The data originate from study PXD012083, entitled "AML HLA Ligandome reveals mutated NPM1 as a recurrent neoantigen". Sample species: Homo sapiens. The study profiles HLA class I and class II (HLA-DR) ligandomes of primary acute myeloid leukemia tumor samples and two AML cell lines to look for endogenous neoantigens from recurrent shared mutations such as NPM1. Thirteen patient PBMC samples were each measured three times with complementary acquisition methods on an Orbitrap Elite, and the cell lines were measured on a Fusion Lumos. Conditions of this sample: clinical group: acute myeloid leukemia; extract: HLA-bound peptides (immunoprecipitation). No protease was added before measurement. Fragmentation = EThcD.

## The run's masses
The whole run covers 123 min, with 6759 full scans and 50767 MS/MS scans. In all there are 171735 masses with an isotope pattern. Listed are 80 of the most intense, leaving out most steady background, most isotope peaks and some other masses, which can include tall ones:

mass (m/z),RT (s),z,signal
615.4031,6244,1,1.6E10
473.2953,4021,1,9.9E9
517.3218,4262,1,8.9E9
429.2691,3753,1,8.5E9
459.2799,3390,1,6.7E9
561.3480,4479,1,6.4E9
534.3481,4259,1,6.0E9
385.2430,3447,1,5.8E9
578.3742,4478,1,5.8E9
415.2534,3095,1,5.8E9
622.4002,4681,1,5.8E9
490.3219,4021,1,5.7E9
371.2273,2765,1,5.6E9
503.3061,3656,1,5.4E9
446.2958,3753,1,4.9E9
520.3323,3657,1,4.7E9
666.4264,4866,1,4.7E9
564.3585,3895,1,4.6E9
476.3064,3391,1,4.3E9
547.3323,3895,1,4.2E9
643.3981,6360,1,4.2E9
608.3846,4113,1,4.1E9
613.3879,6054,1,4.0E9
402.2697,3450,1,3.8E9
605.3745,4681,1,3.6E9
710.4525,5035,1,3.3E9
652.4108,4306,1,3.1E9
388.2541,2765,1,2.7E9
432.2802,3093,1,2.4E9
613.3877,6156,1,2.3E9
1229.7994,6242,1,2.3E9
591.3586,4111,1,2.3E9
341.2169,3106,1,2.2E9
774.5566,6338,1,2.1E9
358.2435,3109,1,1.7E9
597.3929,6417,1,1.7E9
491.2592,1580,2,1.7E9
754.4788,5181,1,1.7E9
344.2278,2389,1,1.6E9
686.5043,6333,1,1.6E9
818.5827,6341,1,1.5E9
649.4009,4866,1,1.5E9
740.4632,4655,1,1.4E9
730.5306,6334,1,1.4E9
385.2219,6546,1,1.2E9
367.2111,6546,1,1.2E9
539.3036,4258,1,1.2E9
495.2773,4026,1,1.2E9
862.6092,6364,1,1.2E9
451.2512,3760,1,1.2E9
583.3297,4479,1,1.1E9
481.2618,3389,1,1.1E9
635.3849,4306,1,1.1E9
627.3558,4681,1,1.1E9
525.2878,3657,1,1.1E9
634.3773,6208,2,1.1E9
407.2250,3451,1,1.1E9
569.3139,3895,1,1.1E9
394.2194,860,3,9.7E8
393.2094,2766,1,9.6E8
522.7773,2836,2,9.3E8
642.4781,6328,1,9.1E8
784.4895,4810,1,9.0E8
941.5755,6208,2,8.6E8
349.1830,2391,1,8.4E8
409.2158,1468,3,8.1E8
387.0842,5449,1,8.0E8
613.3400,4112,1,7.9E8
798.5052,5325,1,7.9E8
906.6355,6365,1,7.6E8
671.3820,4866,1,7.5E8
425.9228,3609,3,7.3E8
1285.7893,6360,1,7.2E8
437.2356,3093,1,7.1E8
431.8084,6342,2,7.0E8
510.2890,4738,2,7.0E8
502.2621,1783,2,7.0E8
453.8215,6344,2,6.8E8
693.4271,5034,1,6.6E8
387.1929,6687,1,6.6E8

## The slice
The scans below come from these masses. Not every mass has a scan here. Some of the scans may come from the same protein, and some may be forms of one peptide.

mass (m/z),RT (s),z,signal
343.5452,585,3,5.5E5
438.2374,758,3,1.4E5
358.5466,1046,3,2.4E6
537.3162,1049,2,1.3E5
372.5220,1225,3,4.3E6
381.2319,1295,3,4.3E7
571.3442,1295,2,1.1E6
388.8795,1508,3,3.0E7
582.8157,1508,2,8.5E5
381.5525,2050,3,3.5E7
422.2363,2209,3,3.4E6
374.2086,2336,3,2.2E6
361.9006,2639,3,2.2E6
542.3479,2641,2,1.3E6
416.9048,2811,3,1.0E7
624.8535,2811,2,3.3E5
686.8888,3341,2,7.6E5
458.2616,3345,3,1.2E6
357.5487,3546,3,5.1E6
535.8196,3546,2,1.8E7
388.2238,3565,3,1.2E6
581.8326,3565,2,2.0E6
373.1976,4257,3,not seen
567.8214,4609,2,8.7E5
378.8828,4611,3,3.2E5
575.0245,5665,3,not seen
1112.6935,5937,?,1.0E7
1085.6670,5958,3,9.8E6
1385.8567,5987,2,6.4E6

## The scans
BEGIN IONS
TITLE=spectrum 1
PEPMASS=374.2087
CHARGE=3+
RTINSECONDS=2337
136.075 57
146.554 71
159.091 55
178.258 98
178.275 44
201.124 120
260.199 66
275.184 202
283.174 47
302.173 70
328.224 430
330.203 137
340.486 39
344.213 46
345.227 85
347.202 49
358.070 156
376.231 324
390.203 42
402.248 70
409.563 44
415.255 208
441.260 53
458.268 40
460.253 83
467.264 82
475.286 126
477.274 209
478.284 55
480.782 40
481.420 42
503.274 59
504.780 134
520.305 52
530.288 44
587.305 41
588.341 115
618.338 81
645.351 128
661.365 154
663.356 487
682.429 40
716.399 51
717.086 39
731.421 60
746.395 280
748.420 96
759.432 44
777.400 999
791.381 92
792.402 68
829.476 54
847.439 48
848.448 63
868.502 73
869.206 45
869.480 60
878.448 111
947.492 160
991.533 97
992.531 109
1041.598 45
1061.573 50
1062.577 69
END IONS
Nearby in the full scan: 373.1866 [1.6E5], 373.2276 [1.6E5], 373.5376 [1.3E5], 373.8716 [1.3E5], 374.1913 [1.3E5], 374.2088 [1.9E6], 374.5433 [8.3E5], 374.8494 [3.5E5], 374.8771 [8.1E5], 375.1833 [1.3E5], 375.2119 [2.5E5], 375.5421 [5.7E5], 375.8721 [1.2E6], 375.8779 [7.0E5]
Explained peaks: y5 661.365, z2++ +WK 159.091, z5 +LSQ 645.351, z6 +T 746.395, z7 +T 847.439, b4 460.253, c2 +TR 275.184, c3 +T 376.231, c4 +T 477.274, c8 991.533, z7+H 848.448, internal TLS 302.173, c8 13C 992.531
Suggested sequence: TRTTLSQWK (0.75)

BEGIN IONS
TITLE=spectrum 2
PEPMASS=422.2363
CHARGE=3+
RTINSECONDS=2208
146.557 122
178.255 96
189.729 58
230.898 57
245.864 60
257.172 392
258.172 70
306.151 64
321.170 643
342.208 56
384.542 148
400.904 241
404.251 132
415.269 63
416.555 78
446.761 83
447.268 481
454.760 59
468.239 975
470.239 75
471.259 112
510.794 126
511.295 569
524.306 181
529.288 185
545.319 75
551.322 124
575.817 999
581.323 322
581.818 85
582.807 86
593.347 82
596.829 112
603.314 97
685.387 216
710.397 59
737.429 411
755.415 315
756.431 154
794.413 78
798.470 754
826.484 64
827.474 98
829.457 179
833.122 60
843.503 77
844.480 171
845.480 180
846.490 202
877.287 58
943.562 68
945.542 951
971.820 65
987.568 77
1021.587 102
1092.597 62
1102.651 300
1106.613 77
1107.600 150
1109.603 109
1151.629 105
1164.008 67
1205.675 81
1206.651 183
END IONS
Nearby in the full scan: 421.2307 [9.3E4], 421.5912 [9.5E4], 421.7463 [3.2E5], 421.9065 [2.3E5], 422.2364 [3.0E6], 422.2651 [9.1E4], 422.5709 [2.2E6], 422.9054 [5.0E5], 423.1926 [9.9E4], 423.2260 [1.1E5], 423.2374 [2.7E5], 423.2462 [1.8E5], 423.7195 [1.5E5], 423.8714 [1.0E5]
Explained peaks: z4 529.288, z5 +R 685.387, z6 +L 798.470, z7 +F 945.542, z8++ +R 551.322, c2 +M(ox)R 321.170, c3 +F 468.239, c4 +L 581.323, c5 +R 737.429, c6++ +R 447.268, c7 +Q 1021.587, c7++ 511.295, c8++ +E 575.817, z8+H 1102.651, p-CH4SO+++ 400.904, p-NH3+++ 416.555
Suggested sequence: M(ox)RFLRRQEL (0.99)

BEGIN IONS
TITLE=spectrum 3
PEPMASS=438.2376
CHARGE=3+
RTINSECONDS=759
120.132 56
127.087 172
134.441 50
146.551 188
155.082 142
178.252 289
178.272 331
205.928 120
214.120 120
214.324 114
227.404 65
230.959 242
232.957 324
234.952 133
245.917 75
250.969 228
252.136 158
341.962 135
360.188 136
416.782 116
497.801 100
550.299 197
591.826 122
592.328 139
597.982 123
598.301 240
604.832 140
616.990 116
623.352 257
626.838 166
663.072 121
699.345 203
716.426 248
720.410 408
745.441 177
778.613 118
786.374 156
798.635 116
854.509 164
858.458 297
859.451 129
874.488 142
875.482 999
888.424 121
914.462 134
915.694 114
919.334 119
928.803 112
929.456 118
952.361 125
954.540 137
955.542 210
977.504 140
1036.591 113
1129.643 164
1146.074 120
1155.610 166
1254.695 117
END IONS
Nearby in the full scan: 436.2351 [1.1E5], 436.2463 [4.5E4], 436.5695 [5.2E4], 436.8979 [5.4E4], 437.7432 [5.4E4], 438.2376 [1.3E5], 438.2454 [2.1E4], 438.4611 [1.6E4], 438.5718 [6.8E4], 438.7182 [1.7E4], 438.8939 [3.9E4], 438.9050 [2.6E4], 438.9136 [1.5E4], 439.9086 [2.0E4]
Explained peaks: y9++ 550.299, z6 716.426, z8 +TH 954.540, z10++ +VE 591.826, b2 +NV 214.120, c3 +NVE 360.188, c5 +TH 598.301, c6 +T 699.345, c7 +S 786.374, c8 +K 914.462, c10 +QL 1155.610, z8+H 955.542, z10++ 13C 592.328
Suggested sequence: NVETHTSKQLR (0.99)

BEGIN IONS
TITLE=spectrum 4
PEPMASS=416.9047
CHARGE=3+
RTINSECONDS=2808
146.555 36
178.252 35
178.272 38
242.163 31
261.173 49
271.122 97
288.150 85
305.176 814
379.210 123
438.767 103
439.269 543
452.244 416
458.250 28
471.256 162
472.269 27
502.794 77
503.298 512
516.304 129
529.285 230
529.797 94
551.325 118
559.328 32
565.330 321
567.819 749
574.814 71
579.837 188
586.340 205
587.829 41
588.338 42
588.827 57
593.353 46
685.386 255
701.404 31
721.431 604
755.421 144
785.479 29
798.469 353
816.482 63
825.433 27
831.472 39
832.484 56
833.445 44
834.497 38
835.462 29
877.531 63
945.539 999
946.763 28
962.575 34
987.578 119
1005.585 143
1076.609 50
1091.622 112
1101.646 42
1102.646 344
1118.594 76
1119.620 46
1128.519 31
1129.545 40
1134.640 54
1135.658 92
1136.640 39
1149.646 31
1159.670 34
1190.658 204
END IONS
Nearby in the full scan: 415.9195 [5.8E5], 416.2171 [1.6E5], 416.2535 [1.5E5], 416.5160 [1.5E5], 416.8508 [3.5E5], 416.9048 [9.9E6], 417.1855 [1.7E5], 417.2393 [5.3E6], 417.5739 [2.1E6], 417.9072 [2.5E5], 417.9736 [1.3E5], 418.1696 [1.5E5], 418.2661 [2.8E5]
Against scan 2, the neutral mass is about 15.99 Da lighter. The peaks in common include that scan's z4, z5, z6, z7 and z8++. Moved by the same mass, divided by the ion's charge: that scan's c2 to 305.176, c3 to 452.244, c4 to 565.330, c5 to 721.431, c6++ to 439.269.
Explained peaks: y5 701.404, y8++ +RFL 559.328, z4 529.285, z5 +R 685.386, z6 +L 798.469, z7 +F 945.539, z8 +R 1101.646, z8++ 551.325, b2 +MR 288.150, c2 +MR 305.176, c3 +F 452.244, c4 +L 565.330, c5 +R 721.431, c6 +R 877.531, c6++ 439.269, c7 +Q 1005.585, c7++ 503.298, c8 +E 1134.640, c8++ 567.819, z8+H 1102.646, b2-NH3 271.122
Suggested sequence: MRFLRRQEL (0.99)

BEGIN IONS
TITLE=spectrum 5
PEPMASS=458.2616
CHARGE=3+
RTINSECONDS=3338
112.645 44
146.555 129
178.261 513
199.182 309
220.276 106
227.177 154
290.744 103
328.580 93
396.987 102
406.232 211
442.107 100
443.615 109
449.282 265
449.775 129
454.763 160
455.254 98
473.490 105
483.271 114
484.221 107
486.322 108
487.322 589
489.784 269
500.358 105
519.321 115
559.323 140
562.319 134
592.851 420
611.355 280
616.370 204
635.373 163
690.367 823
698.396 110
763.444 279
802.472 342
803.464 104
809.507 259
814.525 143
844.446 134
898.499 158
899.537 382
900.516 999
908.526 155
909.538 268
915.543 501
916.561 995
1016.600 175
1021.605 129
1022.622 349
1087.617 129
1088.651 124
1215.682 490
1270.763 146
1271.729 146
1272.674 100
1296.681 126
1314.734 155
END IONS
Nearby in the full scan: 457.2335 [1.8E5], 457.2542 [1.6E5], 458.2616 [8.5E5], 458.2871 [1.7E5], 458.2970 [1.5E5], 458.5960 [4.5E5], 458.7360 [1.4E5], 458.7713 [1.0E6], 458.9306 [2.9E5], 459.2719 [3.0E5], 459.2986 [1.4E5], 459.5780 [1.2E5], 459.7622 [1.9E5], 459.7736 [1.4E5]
Explained peaks: y7++ 406.232, y9++ +LL 519.321, y10++ +F 592.851, z4 455.254, z5 +R 611.355, z6 +S 698.396, z8 +LP 908.526, z8++ 454.763, z9 +L 1021.605, z11++ +TF 635.373, b5 562.319, c7 763.444, c9 +RP 1016.600, c10 +A 1087.617, c11 +Q 1215.682, z8+H 909.538, z9+H 1022.622
Suggested sequence: STFLLPSRPAQR (0.99)

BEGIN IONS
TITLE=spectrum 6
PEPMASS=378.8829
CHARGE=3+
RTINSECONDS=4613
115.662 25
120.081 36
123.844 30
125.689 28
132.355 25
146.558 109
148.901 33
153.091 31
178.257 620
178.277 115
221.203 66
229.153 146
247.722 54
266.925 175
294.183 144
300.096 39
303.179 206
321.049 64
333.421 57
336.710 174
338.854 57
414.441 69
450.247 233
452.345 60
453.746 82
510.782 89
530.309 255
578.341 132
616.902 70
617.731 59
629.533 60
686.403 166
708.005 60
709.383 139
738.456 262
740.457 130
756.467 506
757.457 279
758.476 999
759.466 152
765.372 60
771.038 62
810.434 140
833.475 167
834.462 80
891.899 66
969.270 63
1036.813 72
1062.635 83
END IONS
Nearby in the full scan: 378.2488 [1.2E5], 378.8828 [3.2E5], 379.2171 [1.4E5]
Explained peaks: y2 +PL 229.153, z6 686.403, z7 +F 833.475, b7++ 453.746, c2 +ER 303.179, c3 +F 450.247, c4 +K 578.341, c5 +M 709.383, c6 +T 810.434, c8++ +IP 510.782, immonium F 120.081
Suggested sequence: ERFKMTIPL (0.99)

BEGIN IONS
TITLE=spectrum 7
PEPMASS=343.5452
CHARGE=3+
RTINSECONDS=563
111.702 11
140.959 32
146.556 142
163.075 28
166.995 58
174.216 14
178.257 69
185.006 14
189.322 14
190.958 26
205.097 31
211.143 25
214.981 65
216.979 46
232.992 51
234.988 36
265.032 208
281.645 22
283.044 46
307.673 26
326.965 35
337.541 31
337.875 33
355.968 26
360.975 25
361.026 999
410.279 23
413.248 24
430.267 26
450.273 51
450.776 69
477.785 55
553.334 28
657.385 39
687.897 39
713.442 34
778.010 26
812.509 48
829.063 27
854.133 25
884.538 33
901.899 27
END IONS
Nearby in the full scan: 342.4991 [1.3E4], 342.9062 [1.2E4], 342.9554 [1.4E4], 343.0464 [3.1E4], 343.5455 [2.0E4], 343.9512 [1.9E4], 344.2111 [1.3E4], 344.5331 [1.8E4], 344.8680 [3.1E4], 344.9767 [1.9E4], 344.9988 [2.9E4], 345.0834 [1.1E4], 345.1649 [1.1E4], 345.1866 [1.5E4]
Explained peaks: y8++ 450.776, z6 657.385, z8 +VK 884.538, c6 713.442, c7 +V 812.509, c8++ +S 450.273, p-H2O+++ 337.541, p-NH3+++ 337.875
Suggested sequence: QVKRPSVSK (0.90)

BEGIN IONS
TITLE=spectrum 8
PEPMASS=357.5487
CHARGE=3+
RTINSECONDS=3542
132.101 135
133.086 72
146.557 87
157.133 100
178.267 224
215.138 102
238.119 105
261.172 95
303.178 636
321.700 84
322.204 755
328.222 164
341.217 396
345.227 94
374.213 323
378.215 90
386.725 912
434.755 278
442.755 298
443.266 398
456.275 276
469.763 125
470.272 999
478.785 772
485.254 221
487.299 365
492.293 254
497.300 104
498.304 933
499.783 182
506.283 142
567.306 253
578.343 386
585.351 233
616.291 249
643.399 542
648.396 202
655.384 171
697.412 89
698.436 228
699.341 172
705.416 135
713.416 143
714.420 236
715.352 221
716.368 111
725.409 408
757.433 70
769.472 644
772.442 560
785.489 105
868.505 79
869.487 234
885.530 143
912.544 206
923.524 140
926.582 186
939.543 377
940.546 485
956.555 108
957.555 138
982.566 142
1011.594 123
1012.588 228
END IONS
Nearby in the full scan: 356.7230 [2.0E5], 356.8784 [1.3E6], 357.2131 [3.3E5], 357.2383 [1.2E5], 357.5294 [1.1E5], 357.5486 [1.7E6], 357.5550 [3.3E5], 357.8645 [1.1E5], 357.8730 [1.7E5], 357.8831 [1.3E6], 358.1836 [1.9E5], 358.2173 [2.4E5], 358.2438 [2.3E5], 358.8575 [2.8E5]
Explained peaks: y1 +L 132.101, y7 785.489, z5 585.351, z6 +L 698.436, z7 +A 769.472, b4 470.272, b6++ +RE 378.215, b7 +L 868.505, b7++ 434.755, b8 +A 939.543, c2 +ER 303.178, c3 +A 374.213, c4 +L 487.299, c5 +R 643.399, c5++ 322.204, c6 +E 772.442, c6++ 386.725, c7 +L 885.530, c7++ 443.266, c8 +A 956.555, c8++ 478.785, z8+H 926.582
Suggested sequence: ERALRELAL (0.99)

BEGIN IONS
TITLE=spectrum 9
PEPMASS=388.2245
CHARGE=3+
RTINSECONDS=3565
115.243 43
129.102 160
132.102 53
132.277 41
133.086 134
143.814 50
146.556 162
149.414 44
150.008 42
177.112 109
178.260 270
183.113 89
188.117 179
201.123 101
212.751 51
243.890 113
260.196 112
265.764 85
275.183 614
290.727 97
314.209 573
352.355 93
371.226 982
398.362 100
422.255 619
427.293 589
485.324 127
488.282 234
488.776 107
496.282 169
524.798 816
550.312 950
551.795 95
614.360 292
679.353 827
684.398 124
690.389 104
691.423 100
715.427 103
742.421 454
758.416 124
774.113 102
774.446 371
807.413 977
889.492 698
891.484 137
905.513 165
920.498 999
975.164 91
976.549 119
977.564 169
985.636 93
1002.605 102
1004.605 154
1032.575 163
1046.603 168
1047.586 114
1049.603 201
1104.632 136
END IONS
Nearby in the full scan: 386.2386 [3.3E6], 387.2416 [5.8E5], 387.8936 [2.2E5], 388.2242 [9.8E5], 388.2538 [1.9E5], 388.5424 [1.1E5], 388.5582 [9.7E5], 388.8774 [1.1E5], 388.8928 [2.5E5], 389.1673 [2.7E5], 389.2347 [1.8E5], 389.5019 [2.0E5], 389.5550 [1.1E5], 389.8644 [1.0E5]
Explained peaks: y1 +L 132.102, y2 +K 260.196, y7 905.513, z4 485.324, z5 +E 614.360, z6 +Q 742.421, z7 +F 889.492, c2 +TR 275.183, c3 +F 422.255, c4 +Q 550.312, c5 +E 679.353, c6 +Q 807.413, c7 +L 920.498, c8++ +K 524.798, z8+H 1046.603, c8-H 1047.586
Suggested sequence: TRFQEQLKL (0.99)

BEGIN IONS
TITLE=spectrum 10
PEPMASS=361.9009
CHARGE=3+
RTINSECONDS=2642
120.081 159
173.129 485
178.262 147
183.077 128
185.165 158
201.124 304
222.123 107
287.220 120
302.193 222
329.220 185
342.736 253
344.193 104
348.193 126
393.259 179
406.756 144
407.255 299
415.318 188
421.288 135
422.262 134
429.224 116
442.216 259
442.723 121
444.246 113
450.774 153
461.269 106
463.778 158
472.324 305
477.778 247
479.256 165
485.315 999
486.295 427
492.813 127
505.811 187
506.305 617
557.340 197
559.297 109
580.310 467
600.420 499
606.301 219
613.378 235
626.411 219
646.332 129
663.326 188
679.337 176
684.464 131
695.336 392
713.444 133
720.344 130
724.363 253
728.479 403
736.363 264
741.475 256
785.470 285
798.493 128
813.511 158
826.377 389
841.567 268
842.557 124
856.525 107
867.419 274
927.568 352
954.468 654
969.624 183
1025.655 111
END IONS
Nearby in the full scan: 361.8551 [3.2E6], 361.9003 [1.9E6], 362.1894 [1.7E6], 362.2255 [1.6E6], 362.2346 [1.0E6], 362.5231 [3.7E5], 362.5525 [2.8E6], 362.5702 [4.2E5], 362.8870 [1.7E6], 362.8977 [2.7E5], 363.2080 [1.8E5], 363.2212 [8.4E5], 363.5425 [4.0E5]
Explained peaks: y8++ 492.813, z5 613.378, z6 +K 741.475, c4 472.324, c5 +K 600.420, c6 +Q 728.479, c7 +L 841.567, c7++ 421.288, c8 +Q 969.624, c8++ 485.315, z4+H 486.295, z7+H 856.525, a2 185.165
Suggested sequence: VINKKQLQL (0.99)

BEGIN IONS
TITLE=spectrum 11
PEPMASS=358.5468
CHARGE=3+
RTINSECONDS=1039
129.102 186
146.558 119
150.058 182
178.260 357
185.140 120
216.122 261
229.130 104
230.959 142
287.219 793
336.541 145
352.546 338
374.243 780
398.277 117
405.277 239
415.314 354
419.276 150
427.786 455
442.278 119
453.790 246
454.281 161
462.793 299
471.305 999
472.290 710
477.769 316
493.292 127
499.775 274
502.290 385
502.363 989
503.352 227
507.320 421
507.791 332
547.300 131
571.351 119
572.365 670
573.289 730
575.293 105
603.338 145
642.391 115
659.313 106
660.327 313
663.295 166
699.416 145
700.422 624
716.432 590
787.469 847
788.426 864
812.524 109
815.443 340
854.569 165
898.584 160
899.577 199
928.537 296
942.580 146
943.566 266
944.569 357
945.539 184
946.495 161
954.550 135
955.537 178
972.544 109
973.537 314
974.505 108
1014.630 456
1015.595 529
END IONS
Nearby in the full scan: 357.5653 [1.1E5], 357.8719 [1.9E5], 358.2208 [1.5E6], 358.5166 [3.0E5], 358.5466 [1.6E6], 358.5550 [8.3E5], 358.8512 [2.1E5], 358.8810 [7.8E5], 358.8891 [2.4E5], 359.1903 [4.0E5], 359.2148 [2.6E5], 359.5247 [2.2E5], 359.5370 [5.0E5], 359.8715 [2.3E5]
Explained peaks: y1 +M 150.058, z5 573.289, z6 +S 660.327, z7 +K 788.426, b7++ 419.276, b8++ +S 462.793, c2 +LR 287.219, c3 +K 415.314, c7 854.569, c7++ 427.786, c8++ +S 471.305, y6-NH3 659.313, b8-H2O++ 453.790, b8-NH3++ 454.281, p-H2O+++ 352.546
Suggested sequence: LRKSRPVSM (0.99)

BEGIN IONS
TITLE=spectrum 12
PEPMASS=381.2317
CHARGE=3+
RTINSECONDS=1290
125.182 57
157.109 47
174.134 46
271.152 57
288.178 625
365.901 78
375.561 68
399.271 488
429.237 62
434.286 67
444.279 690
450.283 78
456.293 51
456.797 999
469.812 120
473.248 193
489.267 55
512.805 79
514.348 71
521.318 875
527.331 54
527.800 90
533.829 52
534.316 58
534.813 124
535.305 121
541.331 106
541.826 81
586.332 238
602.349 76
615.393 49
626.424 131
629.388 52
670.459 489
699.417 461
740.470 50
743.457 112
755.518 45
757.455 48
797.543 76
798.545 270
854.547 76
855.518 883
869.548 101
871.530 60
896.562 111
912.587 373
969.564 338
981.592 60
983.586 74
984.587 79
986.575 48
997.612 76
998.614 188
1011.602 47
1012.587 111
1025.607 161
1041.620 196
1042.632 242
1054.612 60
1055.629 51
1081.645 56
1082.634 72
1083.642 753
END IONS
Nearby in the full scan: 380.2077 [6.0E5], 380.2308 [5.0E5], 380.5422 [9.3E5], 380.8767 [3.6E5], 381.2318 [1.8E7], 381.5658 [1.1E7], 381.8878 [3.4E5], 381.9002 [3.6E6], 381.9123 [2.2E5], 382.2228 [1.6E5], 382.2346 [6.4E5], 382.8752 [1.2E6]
Explained peaks: y4 489.267, y5 +I 602.349, y7 +RI 871.530, z4 473.248, z5 +I 586.332, z6 +I 699.417, z7 +R 855.518, z8 +N 969.564, b2 +RN 271.152, b8++ 512.805, c1 +R 174.134, c2 +N 288.178, c3 +R 444.279, c6 +IIK 798.545, c7 +N 912.587, c7++ 456.797, c8 +E 1041.620, c8++ 521.318, c8 13C 1042.632
Suggested sequence: RNRIIKNEV (0.99)

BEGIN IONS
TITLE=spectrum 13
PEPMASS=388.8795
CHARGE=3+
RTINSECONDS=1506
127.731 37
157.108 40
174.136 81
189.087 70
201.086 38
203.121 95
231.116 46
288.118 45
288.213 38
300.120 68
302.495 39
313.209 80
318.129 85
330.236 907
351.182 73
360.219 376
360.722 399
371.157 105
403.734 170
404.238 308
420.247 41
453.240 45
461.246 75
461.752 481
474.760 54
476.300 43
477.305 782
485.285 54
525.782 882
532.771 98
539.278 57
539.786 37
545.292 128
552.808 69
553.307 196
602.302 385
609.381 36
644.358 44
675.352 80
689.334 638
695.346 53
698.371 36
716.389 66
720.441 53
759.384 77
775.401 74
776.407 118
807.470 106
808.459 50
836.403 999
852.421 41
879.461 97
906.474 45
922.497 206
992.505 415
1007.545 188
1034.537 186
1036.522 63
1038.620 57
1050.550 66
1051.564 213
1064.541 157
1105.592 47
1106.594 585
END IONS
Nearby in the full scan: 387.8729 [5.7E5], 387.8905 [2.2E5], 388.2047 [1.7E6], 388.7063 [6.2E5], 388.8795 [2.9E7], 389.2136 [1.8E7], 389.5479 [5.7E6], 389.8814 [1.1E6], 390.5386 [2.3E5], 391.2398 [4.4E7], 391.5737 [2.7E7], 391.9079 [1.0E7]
Explained peaks: y7 852.421, z5 602.302, z6 +S 689.334, z7 +F 836.403, z8 +R 992.505, b2 +RR 313.209, b2++ 157.108, b7++ 453.240, c1 +R 174.136, c2 +R 330.236, c3 +F 477.305, c5 +SR 720.441, c5++ 360.722, c6 +S 807.470, c6++ 404.238, c7 +D 922.497, c7++ 461.752, c8 +Q 1050.550, c8++ 525.782, c3-H 476.300
Suggested sequence: RRFSRSDQL (0.99)

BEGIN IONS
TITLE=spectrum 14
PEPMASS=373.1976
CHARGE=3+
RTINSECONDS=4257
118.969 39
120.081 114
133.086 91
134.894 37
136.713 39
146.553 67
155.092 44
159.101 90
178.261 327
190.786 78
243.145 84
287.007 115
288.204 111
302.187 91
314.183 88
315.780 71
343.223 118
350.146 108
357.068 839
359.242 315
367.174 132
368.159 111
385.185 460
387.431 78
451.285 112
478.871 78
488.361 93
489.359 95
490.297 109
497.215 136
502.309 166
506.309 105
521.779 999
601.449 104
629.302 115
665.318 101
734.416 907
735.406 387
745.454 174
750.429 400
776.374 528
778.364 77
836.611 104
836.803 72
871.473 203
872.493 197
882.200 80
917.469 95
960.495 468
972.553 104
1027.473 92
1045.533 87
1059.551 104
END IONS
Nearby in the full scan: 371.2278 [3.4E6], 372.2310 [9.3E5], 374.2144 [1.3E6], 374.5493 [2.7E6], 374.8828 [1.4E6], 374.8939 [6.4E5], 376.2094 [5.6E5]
Explained peaks: y2 +IR 288.204, y3 +A 359.242, y4 +F 506.309, y5++ +P 302.187, y6 +F 750.429, z1 +R 159.101, z3 +AI 343.223, z4 +F 490.297, z6 +FP 734.416, z7 +H 871.473, b3 +ETH 368.159, c3 +ETH 385.185, c5 +FP 629.302, c6 +F 776.374, c8 +AI 960.495, b3-H2O 350.146, b4-H2O 497.215, immonium F 120.081
Suggested sequence: ETHFPFAIR (0.99)

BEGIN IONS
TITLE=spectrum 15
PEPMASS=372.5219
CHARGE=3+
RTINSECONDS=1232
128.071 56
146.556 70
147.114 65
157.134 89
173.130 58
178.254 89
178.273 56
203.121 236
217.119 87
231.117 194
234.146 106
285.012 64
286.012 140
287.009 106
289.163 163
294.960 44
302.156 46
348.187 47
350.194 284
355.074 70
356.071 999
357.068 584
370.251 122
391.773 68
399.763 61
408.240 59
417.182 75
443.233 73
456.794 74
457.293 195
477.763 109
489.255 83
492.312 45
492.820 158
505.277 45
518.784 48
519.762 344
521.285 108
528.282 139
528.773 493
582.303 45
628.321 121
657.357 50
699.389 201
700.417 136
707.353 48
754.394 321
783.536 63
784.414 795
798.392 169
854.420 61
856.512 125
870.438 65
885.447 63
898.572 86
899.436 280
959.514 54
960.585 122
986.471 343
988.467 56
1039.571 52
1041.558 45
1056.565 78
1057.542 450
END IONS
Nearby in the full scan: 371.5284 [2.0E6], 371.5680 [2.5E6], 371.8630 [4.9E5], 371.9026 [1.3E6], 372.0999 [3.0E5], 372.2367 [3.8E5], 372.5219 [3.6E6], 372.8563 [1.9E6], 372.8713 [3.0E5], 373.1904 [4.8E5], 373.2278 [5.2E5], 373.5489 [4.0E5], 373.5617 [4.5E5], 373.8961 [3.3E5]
Explained peaks: y1 +K 147.114, y2 +S 234.146, y4 +RD 505.277, y6 +PP 699.389, y6++ 350.194, y8 +AD 885.447, y8++ 443.233, z4 489.255, z7 +DPP 798.392, b2 +MV 231.117, b3 +A 302.156, b4 +D 417.182, c6 628.321, c7 +R 784.414, c8 +D 899.436, c9 +S 986.471, y2-NH3 217.119, z8+H 870.438, a2 203.121
Suggested sequence: MVADPPRDSK (0.99)

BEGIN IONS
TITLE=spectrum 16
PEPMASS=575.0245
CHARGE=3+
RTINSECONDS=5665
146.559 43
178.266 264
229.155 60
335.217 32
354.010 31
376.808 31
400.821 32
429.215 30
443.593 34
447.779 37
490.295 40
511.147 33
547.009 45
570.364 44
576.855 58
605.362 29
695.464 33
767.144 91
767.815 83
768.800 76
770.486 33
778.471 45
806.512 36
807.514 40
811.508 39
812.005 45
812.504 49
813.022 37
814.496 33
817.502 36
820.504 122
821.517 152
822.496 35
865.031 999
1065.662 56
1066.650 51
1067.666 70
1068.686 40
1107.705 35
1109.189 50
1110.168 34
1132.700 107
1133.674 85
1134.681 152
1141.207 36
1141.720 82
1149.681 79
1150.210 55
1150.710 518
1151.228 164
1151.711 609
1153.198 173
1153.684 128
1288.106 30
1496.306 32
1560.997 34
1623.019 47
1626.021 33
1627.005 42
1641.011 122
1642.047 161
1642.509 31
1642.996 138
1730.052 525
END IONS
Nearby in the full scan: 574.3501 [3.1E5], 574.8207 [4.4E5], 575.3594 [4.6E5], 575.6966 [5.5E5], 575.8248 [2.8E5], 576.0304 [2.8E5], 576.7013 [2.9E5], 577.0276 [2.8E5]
Explained peaks: none
Suggested sequence: no confident match

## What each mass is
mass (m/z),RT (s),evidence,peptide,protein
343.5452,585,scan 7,QVKRPSVSK,ESYT2
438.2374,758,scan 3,NVETHTSKQLR,HEATR1
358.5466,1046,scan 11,LRKSRPVSM,STK10
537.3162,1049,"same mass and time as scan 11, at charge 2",LRKSRPVSM,STK10
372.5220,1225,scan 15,MVADPPRDSK,SLC1A5
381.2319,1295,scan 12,RNRIIKNEV,RPL14
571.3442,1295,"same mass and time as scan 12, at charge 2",RNRIIKNEV,RPL14
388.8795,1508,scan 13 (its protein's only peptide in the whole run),RRFSRSDQL,WT1 (rests on one peptide)
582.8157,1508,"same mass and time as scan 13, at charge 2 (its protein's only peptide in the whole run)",RRFSRSDQL,WT1 (rests on one peptide)
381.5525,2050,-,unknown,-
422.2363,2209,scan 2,M(ox)RFLRRQEL,STK10
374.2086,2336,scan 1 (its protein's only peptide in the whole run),TRTTLSQWK (uncertain),"CHRDL1, if the peptide is right (rests on one peptide)"
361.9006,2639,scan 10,VINKKQLQL,NUB1
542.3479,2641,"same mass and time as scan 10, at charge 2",VINKKQLQL,NUB1
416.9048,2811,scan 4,MRFLRRQEL,STK10
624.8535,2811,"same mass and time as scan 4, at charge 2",MRFLRRQEL,STK10
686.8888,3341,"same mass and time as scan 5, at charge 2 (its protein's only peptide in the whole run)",STFLLPSRPAQR,GPATCH2L (rests on one peptide)
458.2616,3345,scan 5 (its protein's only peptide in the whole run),STFLLPSRPAQR,GPATCH2L (rests on one peptide)
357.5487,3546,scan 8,ERALRELAL,C15orf39
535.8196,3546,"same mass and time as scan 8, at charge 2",ERALRELAL,C15orf39
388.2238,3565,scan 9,TRFQEQLKL,STK10
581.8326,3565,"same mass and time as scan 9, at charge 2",TRFQEQLKL,STK10
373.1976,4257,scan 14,ETHFPFAIR,HEATR1
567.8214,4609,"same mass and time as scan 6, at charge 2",ERFKMTIPL,LONP2
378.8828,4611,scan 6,ERFKMTIPL,LONP2
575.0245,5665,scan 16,unknown,-
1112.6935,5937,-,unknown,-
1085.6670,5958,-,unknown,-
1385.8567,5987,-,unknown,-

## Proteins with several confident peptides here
- Scans 2, 4, 9 and 11: 3 peptides of Serine/threonine-protein kinase 10 (STK10, O94804). These scans cover residues 410-418, 558-566 and 651-659 of its 968 residues.
- Scans 3 and 14: 2 peptides of HEAT repeat-containing protein 1 (HEATR1, Q9H583). These scans cover residues 720-728 and 1501-1511 of its 2144 residues.